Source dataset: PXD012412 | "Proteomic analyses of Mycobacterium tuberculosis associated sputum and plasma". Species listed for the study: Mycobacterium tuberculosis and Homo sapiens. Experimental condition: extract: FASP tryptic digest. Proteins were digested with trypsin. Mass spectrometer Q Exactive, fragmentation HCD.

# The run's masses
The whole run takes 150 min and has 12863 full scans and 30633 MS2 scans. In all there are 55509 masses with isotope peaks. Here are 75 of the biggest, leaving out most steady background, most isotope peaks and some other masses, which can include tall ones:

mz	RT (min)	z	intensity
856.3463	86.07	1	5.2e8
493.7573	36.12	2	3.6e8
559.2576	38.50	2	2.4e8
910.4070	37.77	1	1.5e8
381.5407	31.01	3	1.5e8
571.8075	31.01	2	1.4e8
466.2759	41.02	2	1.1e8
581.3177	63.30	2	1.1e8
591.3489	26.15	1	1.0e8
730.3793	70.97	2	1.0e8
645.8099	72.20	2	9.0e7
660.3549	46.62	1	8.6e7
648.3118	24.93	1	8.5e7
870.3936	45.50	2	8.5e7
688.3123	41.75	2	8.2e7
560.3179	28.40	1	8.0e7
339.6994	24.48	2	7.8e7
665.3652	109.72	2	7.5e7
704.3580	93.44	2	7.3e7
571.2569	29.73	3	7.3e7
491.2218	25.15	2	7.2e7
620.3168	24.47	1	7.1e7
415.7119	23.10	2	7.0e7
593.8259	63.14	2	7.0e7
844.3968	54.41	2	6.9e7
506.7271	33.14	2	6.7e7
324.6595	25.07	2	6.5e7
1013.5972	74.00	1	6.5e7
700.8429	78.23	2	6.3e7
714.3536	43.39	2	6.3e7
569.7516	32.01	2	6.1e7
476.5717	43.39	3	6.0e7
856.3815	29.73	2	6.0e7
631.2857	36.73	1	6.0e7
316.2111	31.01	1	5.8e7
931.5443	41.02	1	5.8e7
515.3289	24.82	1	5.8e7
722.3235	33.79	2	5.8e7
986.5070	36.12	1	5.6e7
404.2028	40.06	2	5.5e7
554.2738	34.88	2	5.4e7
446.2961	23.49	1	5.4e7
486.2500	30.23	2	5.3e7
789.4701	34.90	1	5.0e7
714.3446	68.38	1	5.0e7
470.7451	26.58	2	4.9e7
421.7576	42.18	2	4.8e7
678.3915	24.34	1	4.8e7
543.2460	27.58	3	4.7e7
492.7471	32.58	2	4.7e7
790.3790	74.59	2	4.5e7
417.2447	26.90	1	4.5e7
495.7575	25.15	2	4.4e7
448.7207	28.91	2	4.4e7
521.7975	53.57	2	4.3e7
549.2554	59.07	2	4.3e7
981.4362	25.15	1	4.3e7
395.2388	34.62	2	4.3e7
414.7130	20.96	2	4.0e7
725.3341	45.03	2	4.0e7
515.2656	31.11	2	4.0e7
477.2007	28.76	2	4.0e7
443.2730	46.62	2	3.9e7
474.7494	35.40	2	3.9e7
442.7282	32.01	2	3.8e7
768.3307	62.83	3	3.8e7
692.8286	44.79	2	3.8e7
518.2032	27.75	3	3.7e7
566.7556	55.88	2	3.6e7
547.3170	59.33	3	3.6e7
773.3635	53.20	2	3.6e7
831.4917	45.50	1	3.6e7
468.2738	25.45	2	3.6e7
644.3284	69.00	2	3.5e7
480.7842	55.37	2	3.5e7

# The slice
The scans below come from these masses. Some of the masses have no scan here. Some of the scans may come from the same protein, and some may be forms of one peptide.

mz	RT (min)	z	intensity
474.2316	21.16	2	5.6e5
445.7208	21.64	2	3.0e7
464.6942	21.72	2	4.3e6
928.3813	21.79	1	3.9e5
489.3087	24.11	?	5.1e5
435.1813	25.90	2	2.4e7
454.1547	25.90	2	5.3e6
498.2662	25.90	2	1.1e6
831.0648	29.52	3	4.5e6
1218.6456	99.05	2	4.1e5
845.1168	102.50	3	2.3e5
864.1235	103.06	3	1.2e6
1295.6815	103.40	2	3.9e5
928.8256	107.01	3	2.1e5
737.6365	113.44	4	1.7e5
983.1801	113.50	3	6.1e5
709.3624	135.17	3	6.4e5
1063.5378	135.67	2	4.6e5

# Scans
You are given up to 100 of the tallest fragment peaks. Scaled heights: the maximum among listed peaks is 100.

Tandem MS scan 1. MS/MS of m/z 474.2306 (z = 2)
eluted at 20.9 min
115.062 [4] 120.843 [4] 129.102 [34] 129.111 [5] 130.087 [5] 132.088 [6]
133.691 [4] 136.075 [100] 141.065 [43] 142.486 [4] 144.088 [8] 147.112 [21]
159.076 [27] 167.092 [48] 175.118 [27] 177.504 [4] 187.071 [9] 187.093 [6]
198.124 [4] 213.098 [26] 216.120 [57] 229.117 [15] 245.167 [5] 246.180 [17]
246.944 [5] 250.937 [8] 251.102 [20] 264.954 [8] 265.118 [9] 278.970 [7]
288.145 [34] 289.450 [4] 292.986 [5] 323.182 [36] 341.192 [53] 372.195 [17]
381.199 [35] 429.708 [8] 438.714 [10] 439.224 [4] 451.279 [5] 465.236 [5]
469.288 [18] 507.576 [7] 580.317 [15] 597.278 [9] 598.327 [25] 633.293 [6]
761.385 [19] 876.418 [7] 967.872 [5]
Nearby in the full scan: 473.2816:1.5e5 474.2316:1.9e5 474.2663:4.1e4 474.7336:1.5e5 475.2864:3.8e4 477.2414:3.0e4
Ranked matches:
#1 ADYEKH(cam)K (prob. 75%)
Annotated peaks:
129.102,y1-H2O
130.087,y1-NH3
136.075,Y immonium
147.112,y1
159.076,a2
187.071,b2
323.182,y2-H2O
341.192,y2
372.195,y5-H2O^2+
381.199,y5^2+
429.708,y6-H2O^2+
438.714,y6^2+
451.279,y3-H2O
469.288,y3
580.317,y4-H2O
598.327,y4
761.385,y5
876.418,y6

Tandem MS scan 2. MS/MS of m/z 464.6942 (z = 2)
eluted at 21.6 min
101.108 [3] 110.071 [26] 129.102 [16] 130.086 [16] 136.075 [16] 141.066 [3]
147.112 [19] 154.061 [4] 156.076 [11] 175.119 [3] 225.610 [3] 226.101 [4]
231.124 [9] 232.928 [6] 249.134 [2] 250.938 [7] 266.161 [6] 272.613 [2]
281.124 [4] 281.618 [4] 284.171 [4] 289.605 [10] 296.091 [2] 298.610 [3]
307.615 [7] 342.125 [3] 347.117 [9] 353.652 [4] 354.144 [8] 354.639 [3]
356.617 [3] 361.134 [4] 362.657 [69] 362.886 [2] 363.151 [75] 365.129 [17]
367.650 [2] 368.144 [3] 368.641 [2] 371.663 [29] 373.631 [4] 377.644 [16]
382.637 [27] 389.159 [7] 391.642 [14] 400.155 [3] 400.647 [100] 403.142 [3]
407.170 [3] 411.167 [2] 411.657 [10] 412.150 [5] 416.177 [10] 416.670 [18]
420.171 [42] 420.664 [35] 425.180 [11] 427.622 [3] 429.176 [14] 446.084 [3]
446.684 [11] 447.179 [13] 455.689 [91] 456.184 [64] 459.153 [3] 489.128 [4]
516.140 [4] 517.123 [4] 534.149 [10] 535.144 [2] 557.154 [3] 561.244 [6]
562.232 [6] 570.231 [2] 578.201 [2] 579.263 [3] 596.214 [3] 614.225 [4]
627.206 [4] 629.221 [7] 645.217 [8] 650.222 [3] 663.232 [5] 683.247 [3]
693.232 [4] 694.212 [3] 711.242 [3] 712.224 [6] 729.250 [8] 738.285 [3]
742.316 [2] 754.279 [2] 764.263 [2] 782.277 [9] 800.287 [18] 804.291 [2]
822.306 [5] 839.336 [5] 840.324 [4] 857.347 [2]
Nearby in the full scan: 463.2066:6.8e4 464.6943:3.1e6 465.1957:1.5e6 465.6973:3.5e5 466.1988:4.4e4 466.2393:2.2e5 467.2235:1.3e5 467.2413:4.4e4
Ranked matches:
#1 ADYEKHK and a calcium ion in place of two protons (+37.947 Da), position not fixed by the fragments (prob. 90%)
Annotated peaks:
101.108,K immonium
110.071,H immonium
129.102,y1-H2O
130.086,y1-NH3
136.075,Y immonium
147.112,y1
266.161,y2-H2O
281.124,y4-H2O^2+
281.618,y4-NH3^2+
284.171,y2
296.091,int E(ca)K
362.657,y5-H2O^2+
363.151,y5-NH3^2+
371.663,y5^2+
382.637,b6-H2O^2+
391.642,b6^2+
420.171,y6-H2O^2+
420.664,y6-NH3^2+
429.176,y6^2+
446.084,int DYE(ca)
455.689,parent-H2O^2+
456.184,parent-NH3^2+
459.153,int YE(ca)K
489.128,a4
517.123,b4
561.244,y4-H2O
562.232,y4-NH3
596.214,int YE(ca)KH
627.206,b5-H2O
645.217,b5
742.316,y5
754.279,a6
764.263,b6-H2O
782.277,b6
839.336,y6-H2O
840.324,y6-NH3
857.347,y6

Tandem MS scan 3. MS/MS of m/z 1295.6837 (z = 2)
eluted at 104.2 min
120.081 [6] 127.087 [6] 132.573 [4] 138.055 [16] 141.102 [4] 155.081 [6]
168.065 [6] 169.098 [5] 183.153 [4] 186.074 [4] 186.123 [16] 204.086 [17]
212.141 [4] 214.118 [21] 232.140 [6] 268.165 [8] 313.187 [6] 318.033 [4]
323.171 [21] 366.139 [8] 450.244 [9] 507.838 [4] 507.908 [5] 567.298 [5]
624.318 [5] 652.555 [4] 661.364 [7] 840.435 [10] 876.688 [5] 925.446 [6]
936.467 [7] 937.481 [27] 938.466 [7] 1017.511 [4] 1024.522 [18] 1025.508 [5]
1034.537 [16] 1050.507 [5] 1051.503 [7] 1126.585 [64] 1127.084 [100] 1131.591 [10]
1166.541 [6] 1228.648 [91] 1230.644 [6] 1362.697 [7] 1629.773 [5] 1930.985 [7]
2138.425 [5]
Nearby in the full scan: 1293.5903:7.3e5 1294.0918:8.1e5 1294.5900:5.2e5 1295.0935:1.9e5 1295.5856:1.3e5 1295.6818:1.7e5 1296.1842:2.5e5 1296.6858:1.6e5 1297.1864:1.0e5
Ranked matches:
#1 GPLAPPQPFGPGFVPPPPPPPYGPGR (prob. 90%)
Annotated peaks:
120.081,F immonium
127.087,a2
141.102,int AP-CO
155.081,b2
169.098,int AP
232.140,y2
268.165,b3
323.171,int PPQ
661.364,b7
840.435,y8
937.481,y9
1017.511,y10-NH3
1034.537,y10
1126.585,y22^2+
1127.084,y22^2+ iso1
1131.591,y11
1228.648,y12

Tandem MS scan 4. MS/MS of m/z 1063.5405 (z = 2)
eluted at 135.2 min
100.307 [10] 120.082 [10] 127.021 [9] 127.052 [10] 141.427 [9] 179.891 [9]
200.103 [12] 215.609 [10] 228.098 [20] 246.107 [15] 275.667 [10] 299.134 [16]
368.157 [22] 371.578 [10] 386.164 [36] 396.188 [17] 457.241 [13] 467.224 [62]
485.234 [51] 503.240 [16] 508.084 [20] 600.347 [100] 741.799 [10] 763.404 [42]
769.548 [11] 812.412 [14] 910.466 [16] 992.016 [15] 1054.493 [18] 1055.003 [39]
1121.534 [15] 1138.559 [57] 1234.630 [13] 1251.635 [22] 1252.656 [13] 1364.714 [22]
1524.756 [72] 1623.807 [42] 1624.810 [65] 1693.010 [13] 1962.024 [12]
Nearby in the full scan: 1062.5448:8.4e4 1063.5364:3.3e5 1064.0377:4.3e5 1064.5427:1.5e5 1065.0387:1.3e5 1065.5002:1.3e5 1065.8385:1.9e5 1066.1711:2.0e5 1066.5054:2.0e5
Ranked matches:
#1 SGTASVVC(cam)LLNNFYPREAK (prob. 99%)
Annotated peaks:
120.082,F immonium
127.052,b2-H2O
228.098,b3-H2O
246.107,b3
299.134,b4-H2O
386.164,b5-H2O
485.234,b6-H2O
503.240,b6
600.347,y5
763.404,y6
812.412,y13^2+
910.466,y7
1055.003,parent-NH3^2+
1121.534,y9-NH3
1138.559,y9
1234.630,y10-NH3
1251.635,y10
1364.714,y11
1524.756,y12
1623.807,y13
1624.810,y13 iso1

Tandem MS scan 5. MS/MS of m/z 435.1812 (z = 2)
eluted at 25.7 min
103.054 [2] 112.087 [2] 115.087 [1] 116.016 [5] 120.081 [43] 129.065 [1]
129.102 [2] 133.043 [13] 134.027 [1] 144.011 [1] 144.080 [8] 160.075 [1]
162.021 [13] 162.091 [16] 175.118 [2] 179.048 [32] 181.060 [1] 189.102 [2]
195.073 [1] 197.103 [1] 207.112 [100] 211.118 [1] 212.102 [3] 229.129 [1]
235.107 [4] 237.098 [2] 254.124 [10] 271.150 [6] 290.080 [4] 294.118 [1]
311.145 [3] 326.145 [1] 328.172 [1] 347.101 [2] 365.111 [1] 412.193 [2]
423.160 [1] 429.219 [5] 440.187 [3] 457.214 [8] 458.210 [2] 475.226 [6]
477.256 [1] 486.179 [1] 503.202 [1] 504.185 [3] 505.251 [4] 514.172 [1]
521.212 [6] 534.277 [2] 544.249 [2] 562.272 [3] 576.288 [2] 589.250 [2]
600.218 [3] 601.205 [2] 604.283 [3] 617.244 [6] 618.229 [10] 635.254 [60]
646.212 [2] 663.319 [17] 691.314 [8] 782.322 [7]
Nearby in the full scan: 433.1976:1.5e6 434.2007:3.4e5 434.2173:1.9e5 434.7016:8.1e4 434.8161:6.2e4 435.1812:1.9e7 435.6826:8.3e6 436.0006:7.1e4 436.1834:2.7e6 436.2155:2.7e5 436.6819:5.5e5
Ranked matches:
#1 SFNRGEC(cam) (prob. 99%)
Annotated peaks:
112.087,R-NH3 immonium
120.081,F immonium
133.043,C(cam) immonium
179.048,y1
207.112,a2
235.107,b2
271.150,int NR
290.080,y2-H2O
328.172,int NRG
347.101,y3-H2O
365.111,y3
457.214,int NRGE
477.256,a4
503.202,y4-H2O
504.185,y4-NH3
505.251,b4
521.212,y4
534.277,a5
562.272,b5
617.244,y5-H2O
618.229,y5-NH3
635.254,y5
663.319,a6
691.314,b6
782.322,y6

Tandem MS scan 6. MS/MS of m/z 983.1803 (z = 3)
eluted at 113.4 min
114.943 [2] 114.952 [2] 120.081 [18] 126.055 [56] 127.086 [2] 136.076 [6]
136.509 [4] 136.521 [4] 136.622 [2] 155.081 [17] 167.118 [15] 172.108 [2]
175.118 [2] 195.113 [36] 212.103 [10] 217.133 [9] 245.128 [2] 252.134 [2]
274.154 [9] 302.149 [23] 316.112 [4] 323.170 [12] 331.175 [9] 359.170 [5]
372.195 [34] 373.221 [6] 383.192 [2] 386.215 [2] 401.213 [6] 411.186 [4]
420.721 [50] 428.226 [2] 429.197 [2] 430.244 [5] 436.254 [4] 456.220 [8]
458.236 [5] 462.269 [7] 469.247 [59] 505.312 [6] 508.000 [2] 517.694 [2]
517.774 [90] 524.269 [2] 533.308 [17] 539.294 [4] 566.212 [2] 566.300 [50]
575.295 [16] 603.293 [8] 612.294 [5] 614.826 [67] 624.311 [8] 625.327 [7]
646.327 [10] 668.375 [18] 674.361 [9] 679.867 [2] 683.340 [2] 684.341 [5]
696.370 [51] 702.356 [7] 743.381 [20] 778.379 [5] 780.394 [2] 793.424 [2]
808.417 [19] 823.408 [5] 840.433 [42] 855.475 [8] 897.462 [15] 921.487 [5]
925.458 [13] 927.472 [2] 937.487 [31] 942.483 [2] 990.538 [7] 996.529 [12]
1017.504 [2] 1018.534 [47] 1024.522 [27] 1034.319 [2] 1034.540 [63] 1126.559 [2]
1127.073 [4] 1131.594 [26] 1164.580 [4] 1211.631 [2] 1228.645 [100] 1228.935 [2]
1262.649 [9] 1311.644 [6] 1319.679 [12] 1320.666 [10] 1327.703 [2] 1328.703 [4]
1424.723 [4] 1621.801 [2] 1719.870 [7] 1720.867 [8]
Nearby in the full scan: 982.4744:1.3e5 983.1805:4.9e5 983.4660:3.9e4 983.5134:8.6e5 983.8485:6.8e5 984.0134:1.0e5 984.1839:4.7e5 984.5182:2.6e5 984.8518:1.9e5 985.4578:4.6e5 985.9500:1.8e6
Against scan 3, this peptide measures about 357.17 Da heavier. The peaks in common include that scan's y8, y9, y10, y11 and y12. Shifted by that mass: scan 3's b3 to 625.327 (b6 here), b7 to 1018.534 (b10 here).
Ranked matches:
#1 YPPGPLAPPQPFGPGFVPPPPPPPYGPGR (prob. 99%)
Annotated peaks:
120.081,F immonium
127.086,int PG-CO
136.076,Y immonium
155.081,int PG
167.118,int PP-CO
175.118,y1
195.113,int PP
212.103,int GPG
217.133,int PF-CO
245.128,int PF
252.134,int PPG
302.149,int PFG
323.170,int PPQ
359.170,int FGPG
372.195,y7^2+
386.215,y4
420.721,y8^2+
436.254,int PGPLA
456.220,int PFGPG
462.269,int PPGPL
469.247,y9^2+
517.774,y10^2+
533.308,int PPGPLA
566.300,y11^2+
603.293,int PFGPGF
614.826,y12^2+
624.311,int PPQPFG
625.327,b6
646.327,y6
668.375,a7
696.370,b7
743.381,y7
793.424,b8
823.408,y8-NH3
840.433,y8
937.487,y9
990.538,a10
1017.504,y10-NH3
1018.534,b10
1034.540,y10
1131.594,y11
1228.645,y12
1262.649,b12
1319.679,b13
1327.703,y13

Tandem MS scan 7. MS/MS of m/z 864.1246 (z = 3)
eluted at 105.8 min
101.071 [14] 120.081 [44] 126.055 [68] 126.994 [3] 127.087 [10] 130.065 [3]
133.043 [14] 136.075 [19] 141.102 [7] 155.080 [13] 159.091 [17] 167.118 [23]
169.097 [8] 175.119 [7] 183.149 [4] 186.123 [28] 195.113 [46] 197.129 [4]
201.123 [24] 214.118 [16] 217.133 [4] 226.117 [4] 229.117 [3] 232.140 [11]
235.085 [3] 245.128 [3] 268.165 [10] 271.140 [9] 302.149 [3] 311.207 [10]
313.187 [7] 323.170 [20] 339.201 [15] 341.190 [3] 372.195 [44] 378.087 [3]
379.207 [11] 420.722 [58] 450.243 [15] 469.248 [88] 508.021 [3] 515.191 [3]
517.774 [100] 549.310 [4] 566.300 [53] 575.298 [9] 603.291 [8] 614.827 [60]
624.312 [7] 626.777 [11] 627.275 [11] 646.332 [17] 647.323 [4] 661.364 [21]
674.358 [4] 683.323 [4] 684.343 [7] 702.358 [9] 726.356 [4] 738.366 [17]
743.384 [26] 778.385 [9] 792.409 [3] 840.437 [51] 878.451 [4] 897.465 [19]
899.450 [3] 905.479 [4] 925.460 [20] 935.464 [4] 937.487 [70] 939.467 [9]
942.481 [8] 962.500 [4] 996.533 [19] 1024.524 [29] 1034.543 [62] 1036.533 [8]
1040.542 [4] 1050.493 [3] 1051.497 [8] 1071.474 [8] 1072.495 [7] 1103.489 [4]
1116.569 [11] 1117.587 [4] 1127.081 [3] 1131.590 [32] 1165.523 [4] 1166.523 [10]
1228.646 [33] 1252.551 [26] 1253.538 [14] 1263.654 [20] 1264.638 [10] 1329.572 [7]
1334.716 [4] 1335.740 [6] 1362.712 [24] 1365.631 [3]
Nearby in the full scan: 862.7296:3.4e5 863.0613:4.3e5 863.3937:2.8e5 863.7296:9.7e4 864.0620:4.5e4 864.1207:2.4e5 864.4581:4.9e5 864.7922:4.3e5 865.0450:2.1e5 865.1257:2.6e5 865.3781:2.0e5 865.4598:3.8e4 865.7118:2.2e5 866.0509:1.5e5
The same neutral mass as scan 3, at another charge, but 2 min later. The peaks in common include that scan's b3, b7, y2, y8, y9, y10, y11 and y12.
Ranked matches:
#1 GPLAPPQPFGPGFVPPPPPPPYGPGR (prob. 99%)
Annotated peaks:
101.071,Q immonium
120.081,F immonium
127.087,a2
136.075,Y immonium
141.102,int AP-CO
155.080,b2
167.118,int PP-CO
169.097,int AP
175.119,y1
195.113,int PP
197.129,int VP
217.133,int PF-CO
226.117,int PQ
232.140,y2
245.128,int PF
268.165,b3
302.149,int PFG
311.207,a4
323.170,int PPQ
339.201,b4
372.195,y7^2+
420.722,y8^2+
469.248,y9^2+
517.774,y10^2+
566.300,y11^2+
603.291,int PFGPGF
614.827,y12^2+
624.312,int PPQPFG
646.332,y6
661.364,b7
726.356,y7-NH3
743.384,y7
840.437,y8
905.479,b9
937.487,y9
962.500,b10
1034.543,y10
1116.569,b12
1131.590,y11
1228.646,y12
1263.654,b13
1334.716,a14
1362.712,b14

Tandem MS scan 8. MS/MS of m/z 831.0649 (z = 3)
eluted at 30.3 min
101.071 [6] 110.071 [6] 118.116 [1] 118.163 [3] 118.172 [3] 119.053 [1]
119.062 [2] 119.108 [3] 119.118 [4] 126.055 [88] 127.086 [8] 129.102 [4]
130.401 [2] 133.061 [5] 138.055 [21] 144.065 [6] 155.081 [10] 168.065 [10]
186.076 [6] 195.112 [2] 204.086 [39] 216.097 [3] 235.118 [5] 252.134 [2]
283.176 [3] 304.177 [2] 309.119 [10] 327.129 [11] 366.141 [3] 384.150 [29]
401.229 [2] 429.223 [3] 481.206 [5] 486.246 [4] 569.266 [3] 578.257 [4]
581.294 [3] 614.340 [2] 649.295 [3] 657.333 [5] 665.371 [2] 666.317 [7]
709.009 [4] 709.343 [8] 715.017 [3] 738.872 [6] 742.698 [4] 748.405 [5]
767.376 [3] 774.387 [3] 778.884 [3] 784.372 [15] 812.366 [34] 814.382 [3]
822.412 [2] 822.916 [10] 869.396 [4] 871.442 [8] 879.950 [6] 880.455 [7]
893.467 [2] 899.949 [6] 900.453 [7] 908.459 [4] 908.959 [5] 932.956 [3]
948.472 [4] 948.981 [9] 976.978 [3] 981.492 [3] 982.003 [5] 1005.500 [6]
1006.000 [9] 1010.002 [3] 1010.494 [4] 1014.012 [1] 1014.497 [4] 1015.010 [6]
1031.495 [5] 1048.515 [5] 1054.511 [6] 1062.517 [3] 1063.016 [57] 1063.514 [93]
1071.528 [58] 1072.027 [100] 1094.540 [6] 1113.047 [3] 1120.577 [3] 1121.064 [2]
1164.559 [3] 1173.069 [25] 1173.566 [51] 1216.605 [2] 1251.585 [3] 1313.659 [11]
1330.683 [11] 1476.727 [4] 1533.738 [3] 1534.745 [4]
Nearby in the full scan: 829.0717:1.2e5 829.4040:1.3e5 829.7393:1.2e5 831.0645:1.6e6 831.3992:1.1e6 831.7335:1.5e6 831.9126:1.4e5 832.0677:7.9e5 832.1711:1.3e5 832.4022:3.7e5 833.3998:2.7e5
Ranked matches: unassigned

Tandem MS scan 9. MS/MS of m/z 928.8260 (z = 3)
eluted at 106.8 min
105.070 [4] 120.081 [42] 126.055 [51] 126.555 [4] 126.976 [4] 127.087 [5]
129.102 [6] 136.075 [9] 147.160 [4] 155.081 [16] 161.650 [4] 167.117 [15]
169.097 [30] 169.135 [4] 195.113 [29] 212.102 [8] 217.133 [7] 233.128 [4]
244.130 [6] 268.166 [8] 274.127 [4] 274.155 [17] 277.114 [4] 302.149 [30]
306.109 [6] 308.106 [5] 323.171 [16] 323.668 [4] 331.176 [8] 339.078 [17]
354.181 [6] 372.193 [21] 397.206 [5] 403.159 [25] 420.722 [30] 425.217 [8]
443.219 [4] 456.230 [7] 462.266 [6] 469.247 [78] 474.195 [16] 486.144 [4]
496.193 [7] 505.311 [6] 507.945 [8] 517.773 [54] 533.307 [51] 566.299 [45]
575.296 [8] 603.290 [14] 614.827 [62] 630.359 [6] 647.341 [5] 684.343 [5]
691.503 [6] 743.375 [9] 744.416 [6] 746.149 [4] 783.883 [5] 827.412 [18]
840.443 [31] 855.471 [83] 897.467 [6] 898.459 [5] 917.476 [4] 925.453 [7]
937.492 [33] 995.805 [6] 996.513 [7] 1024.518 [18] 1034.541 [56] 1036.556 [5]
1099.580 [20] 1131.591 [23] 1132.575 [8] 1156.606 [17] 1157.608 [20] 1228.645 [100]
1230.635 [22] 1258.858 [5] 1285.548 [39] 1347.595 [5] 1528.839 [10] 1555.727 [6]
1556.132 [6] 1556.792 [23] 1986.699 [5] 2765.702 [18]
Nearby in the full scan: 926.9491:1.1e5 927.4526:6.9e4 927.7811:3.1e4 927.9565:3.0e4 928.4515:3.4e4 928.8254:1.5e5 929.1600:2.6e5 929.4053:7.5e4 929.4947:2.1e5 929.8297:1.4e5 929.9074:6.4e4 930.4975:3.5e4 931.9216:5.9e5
Compared with scan 6, the neutral mass is about 163.06 Da lighter. The peaks in common include that scan's y9, y9^2+, y10, y10^2+, y11, y11^2+, y12 and y12^2+. Moved by the same mass: scan 6's b6 to 462.266 (b5 here), b7 to 533.307 (b6 here), b8 to 630.359 (b7 here), b10 to 855.471 (b9 here), b13 to 1156.606 (b12 here).
Ranked matches:
#1 PPGPLAPPQPFGPGFVPPPPPPPYGPGR (prob. 99%)
Annotated peaks:
120.081,F immonium
127.087,int PG-CO
136.075,Y immonium
155.081,int PG
167.117,a2
169.097,int AP
195.113,b2
212.102,int GPG
268.166,int GPL
302.149,int PFG
323.171,int PPQ
323.668,y6^2+
331.176,b4-H2O
372.193,y7^2+
420.722,y8^2+
462.266,b5
469.247,y9^2+
505.311,a6
517.773,y10^2+
533.307,b6
566.299,y11^2+
603.290,int PFGPGF
614.827,y12^2+
630.359,b7
743.375,y7
840.443,y8
855.471,b9
937.492,y9
1034.541,y10
1131.591,y11
1156.606,b12
1157.608,b12 iso1
1228.645,y12

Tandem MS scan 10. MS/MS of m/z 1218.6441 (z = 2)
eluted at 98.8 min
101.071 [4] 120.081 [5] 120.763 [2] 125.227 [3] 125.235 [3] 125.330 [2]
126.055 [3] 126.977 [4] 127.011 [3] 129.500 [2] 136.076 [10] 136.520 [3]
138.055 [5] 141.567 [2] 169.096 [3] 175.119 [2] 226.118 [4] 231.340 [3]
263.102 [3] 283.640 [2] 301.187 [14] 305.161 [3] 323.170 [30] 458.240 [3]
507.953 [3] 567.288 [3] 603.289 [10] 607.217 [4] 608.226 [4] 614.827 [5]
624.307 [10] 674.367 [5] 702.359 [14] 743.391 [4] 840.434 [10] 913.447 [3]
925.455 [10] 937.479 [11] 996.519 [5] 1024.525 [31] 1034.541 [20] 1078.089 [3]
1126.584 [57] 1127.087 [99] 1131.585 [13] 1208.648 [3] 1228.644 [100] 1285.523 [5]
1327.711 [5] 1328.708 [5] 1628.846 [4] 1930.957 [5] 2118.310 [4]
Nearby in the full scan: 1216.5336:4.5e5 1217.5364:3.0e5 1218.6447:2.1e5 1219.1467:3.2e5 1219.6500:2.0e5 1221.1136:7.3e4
Compared with scan 7, the neutral mass is about 154.08 Da lighter. The peaks in common include scan 7's y1, y8, y9, y10, y11, y12 and y12^2+. Shifted by that mass: that scan's b14 to 1208.648 (b12 here).
Ranked matches:
#1 LAPPQPFGPGFVPPPPPPPYGPGR (prob. 90%)
Annotated peaks:
101.071,Q immonium
120.081,F immonium
136.076,Y immonium
169.096,int AP
175.119,y1
226.118,int PQ
323.170,int PPQ
567.288,int PPQPF
603.289,int PFGPGF
614.827,y12^2+
840.434,y8
937.479,y9
1034.541,y10
1126.584,y22^2+
1127.087,y22^2+ iso1
1131.585,y11
1208.648,b12
1228.644,y12
1327.711,y13
1328.708,y13 iso1
1628.846,y16

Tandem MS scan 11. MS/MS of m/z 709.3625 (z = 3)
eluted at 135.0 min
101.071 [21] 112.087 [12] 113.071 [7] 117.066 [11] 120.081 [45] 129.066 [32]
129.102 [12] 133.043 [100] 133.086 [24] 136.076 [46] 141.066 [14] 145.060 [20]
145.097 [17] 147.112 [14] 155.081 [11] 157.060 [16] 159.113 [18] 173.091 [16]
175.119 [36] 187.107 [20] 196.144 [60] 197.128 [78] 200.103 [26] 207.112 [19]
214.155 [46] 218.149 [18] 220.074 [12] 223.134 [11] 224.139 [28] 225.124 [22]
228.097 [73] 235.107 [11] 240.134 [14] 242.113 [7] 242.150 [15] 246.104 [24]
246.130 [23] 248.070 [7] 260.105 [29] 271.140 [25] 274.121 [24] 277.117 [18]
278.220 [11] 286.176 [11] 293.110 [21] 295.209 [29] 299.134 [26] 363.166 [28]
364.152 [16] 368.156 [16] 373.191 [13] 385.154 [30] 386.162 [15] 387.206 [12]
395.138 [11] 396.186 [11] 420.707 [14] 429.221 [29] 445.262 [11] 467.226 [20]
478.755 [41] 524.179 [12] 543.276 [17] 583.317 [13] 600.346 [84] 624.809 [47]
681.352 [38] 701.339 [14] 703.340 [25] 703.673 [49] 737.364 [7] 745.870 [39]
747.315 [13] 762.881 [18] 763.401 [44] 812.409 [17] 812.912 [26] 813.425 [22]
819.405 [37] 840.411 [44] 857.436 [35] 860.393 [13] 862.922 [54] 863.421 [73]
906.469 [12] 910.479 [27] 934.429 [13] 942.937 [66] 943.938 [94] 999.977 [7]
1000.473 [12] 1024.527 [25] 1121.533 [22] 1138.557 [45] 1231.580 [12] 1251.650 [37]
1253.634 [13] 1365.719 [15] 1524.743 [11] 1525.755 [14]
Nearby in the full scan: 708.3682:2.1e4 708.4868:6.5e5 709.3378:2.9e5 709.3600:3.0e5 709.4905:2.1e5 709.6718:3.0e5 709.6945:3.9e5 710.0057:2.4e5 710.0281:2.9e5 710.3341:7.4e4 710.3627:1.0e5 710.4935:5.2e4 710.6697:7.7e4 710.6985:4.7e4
The same neutral mass as scan 4, in a different charge state and at about the same time. The peaks in common include scan 4's b3, y5, y6, y7, y9, y10, y12 and y13^2+.
Ranked matches:
#1 SGTASVVC(cam)LLNNFYPREAK (prob. 99%)
Annotated peaks:
112.087,R-NH3 immonium
117.066,a2
120.081,F immonium
129.102,y1-H2O
133.043,C(cam) immonium
136.076,Y immonium
145.060,b2
147.112,y1
218.149,y2
228.097,b3-H2O
246.104,b3
286.176,int SVV
299.134,b4-H2O
373.191,int VC(cam)L
386.162,b5-H2O
387.206,int C(cam)LL
583.317,y5-NH3
600.346,y5
703.673,parent-NH3^3+
762.881,y12^2+
763.401,y6
812.409,y13^2+
812.912,y13^2+ iso1
910.479,y7
1024.527,y8
1121.533,y9-NH3
1138.557,y9
1251.650,y10
1524.743,y12
1525.755,y12 iso1

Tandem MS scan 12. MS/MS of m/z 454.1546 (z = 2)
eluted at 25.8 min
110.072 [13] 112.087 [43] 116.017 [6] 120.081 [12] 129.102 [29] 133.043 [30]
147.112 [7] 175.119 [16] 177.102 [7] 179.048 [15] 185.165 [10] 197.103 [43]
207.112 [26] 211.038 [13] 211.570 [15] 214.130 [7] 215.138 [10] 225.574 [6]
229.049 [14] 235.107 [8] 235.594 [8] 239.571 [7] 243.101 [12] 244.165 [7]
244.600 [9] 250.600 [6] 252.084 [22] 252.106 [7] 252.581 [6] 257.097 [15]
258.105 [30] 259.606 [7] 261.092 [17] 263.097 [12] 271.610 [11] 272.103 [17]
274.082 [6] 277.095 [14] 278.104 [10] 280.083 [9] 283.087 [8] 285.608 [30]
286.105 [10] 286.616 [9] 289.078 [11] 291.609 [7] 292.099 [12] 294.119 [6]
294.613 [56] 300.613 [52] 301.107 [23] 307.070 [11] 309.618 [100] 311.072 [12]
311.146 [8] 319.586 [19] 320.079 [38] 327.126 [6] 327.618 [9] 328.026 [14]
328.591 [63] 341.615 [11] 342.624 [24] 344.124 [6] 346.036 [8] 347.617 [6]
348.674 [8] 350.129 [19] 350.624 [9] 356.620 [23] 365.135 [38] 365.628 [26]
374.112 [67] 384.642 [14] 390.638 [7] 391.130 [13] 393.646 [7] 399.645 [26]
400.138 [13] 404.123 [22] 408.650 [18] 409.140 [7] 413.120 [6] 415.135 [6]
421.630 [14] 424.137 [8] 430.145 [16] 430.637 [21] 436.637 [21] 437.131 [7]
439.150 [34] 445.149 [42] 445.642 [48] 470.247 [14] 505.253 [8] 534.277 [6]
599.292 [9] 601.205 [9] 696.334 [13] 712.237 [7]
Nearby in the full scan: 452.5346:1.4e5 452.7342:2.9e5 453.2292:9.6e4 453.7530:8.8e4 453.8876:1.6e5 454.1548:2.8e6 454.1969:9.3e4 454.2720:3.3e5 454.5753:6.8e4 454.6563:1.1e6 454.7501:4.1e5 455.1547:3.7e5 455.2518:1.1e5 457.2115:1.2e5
Ranked matches:
#1 SFNRGEC(cam), carrying a calcium ion in place of two protons (+37.947 Da) at an undetermined site (prob. 40%)
Annotated peaks:
112.087,R-NH3 immonium
120.081,F immonium
133.043,C(cam) immonium
179.048,y1
207.112,a2
235.107,b2
280.083,y4^2+
328.026,y2-H2O
328.591,y5-NH3^2+
346.036,y2
356.620,b6-NH3^2+
365.135,b6^2+
445.149,parent-H2O^2+
445.642,parent-NH3^2+
505.253,b4
712.237,b6-NH3

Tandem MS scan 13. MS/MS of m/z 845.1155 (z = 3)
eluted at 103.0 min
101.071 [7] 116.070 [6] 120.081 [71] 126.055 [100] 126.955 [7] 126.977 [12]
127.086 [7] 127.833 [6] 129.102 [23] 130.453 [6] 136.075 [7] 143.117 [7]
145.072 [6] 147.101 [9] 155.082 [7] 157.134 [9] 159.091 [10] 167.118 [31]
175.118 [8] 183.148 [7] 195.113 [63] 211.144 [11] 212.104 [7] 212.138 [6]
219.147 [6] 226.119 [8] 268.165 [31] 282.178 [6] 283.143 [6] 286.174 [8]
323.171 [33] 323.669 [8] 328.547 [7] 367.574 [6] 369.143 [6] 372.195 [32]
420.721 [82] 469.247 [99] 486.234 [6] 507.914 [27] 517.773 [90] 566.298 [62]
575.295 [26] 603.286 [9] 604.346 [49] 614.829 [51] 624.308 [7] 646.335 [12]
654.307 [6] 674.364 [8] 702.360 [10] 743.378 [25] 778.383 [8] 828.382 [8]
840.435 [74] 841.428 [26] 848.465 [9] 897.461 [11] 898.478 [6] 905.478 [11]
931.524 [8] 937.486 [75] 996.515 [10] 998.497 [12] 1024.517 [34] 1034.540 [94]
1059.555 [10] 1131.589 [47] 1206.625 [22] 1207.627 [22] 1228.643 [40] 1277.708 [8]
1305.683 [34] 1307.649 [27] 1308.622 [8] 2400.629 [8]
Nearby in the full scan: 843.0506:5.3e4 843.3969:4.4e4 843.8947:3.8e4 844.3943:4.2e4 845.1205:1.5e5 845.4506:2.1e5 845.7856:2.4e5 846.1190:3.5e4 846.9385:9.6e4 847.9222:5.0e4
Relative to scan 7, this peptide measures about 57.03 Da lighter. Shared peaks include that scan's y9, y9^2+, y10, y10^2+, y11, y11^2+, y12 and y12^2+. Moved by the same mass: that scan's b3 to 211.144 (b2 here), b4 to 282.178 (b3 here), b7 to 604.346 (b6 here), b9 to 848.465 (b8 here), b10 to 905.478 (b9 here).
Ranked matches:
#1 PLAPPQPFGPGFVPPPPPPPYGPGR (prob. 99%)
Annotated peaks:
101.071,Q immonium
120.081,F immonium
127.086,int GP-CO
136.075,Y immonium
155.082,int GP
167.118,int PP-CO
175.118,y1
183.148,a2
195.113,int PP
211.144,b2
212.104,int GPG
226.119,int PQ
282.178,b3
323.171,int PPQ
323.669,y6^2+
372.195,y7^2+
420.721,y8^2+
469.247,y9^2+
517.773,y10^2+
566.298,y11^2+
604.346,b6
614.829,y12^2+
624.308,int PPQPFG
646.335,y6
743.378,y7
840.435,y8
848.465,b8
905.478,b9
937.486,y9
1034.540,y10
1059.555,b11
1131.589,y11
1206.625,b12
1207.627,b12 iso1
1228.643,y12
1277.708,a13
1305.683,b13

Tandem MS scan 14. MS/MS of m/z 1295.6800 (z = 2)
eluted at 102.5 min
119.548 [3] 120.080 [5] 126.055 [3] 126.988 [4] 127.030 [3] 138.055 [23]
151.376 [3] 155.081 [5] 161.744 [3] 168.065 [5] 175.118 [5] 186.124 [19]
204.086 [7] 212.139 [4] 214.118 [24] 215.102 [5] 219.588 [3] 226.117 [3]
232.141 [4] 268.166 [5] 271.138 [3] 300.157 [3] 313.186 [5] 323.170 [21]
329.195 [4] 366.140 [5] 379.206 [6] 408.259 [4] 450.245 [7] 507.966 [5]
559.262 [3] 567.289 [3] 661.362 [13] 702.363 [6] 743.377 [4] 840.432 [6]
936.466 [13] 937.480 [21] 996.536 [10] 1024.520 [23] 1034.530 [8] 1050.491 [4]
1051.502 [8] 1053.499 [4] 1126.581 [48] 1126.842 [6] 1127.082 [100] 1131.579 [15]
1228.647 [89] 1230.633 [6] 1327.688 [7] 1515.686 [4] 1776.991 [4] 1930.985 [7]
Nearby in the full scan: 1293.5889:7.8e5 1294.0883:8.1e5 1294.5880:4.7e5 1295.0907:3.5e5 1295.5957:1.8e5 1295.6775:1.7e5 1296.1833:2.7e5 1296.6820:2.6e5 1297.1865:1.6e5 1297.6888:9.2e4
Same neutral mass as scan 7, at another charge, but 3 min earlier. Shared peaks include that scan's y1, y2, y7, y8, y9, y10, y11 and y12.
Ranked matches:
#1 GPLAPPQPFGPGFVPPPPPPPYGPGR (prob. 99%)
Annotated peaks:
120.080,F immonium
155.081,b2
175.118,y1
232.141,y2
268.166,b3
323.170,int PPQ
329.195,y3
567.289,int PPQPF
661.362,b7
743.377,y7
840.432,y8
937.480,y9
1034.530,y10
1126.581,y22^2+
1127.082,y22^2+ iso1
1131.579,y11
1228.647,y12

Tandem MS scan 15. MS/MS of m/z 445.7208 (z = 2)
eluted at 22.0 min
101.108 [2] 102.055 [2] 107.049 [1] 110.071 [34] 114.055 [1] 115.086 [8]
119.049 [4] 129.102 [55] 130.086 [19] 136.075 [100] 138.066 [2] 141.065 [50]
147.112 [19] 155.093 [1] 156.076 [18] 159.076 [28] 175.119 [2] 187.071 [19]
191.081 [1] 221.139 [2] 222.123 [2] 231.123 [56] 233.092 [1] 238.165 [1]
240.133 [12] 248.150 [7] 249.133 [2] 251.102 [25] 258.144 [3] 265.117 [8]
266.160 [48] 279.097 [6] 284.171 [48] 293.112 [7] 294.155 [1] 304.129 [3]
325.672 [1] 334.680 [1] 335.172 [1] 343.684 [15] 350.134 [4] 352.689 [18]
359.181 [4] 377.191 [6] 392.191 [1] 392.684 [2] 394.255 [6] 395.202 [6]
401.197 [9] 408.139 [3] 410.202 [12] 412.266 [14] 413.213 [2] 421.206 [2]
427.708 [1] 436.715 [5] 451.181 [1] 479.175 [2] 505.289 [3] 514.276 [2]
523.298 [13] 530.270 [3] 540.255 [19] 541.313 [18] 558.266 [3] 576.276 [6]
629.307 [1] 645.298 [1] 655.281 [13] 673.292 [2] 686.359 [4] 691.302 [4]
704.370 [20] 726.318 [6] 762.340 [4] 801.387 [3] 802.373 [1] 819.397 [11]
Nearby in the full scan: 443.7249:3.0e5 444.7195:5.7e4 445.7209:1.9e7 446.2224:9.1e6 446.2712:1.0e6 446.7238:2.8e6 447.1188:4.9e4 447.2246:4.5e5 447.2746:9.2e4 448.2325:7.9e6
Against scan 2, this peptide measures about 37.95 Da lighter. Recurring here: that scan's y1 and y2. Moved by the same mass, divided by the ion's charge: scan 2's b4 to 479.175, y5 to 704.370, y5^2+ to 352.689, y6 to 819.397, y6^2+ to 410.202.
Ranked matches:
#1 ADYEKHK (prob. 99%)
Annotated peaks:
101.108,K immonium
102.055,E immonium
110.071,H immonium
129.102,y1-H2O
130.086,y1-NH3
136.075,Y immonium
147.112,y1
159.076,a2
187.071,b2
240.133,int EK-H2O
251.102,int DY-CO
258.144,int EK
265.117,int YE-CO
266.160,y2-H2O
279.097,int DY
284.171,y2
293.112,int YE
343.684,y5-H2O^2+
350.134,b3
352.689,y5^2+
377.191,int EKH-H2O
394.255,y3-H2O
395.202,int EKH
401.197,y6-H2O^2+
408.139,int DYE
410.202,y6^2+
412.266,y3
421.206,int YEK
436.715,parent-H2O^2+
451.181,a4
479.175,b4
523.298,y4-H2O
541.313,y4
558.266,int YEKH
686.359,y5-H2O
704.370,y5
726.318,b6-H2O
801.387,y6-H2O
802.373,y6-NH3
819.397,y6

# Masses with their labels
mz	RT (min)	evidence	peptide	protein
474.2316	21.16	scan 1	ADYEKH(cam)K (uncertain)	Immunoglobulin kappa light chain (P0DOX7) (or a close relative), if the peptide is right
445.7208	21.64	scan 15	ADYEKHK	Immunoglobulin kappa light chain (P0DOX7) (or a close relative)
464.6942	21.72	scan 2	ADYEKHK + a calcium ion in place of two protons (+37.947 Da) (site open)	Immunoglobulin kappa light chain (P0DOX7) (or a close relative)
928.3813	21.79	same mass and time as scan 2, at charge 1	ADYEKHK + a calcium ion in place of two protons (+37.947 Da) (site open)	Immunoglobulin kappa light chain (P0DOX7) (or a close relative)
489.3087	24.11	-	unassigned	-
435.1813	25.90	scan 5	SFNRGEC(cam)	Immunoglobulin kappa light chain (P0DOX7) (or a close relative)
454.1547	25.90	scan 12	SFNRGEC(cam) plus a calcium ion in place of two protons (+37.947 Da), site not determined (only a guess)	Immunoglobulin kappa light chain (P0DOX7) (or a close relative), if the peptide is right
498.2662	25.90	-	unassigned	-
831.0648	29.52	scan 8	unassigned	-
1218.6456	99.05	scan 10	LAPPQPFGPGFVPPPPPPPYGPGR	SMR3B
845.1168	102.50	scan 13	PLAPPQPFGPGFVPPPPPPPYGPGR	SMR3B
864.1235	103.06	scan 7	GPLAPPQPFGPGFVPPPPPPPYGPGR	SMR3B
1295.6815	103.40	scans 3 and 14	GPLAPPQPFGPGFVPPPPPPPYGPGR	SMR3B
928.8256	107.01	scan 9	PPGPLAPPQPFGPGFVPPPPPPPYGPGR	SMR3B
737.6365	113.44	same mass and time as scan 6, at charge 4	YPPGPLAPPQPFGPGFVPPPPPPPYGPGR	SMR3B
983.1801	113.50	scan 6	YPPGPLAPPQPFGPGFVPPPPPPPYGPGR	SMR3B
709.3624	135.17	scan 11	SGTASVVC(cam)LLNNFYPREAK	Immunoglobulin kappa light chain (P0DOX7) (or a close relative)
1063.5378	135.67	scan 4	SGTASVVC(cam)LLNNFYPREAK	Immunoglobulin kappa light chain (P0DOX7) (or a close relative)

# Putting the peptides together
- Scans 2, 4, 5, 11 and 15: 3 peptides of Immunoglobulin kappa light chain (P0DOX7). These scans cover residues 127-145, 184-190 and 208-214 of its 214 residues. Each could also come from a close relative. Scans 1 and 12 may belong here too.
- Scans 3, 6, 7, 9, 10, 13 and 14: 5 peptides of Submaxillary gland androgen-regulated protein 3B (SMR3B, P02814). These scans cover residues 30-58 of its 79 residues.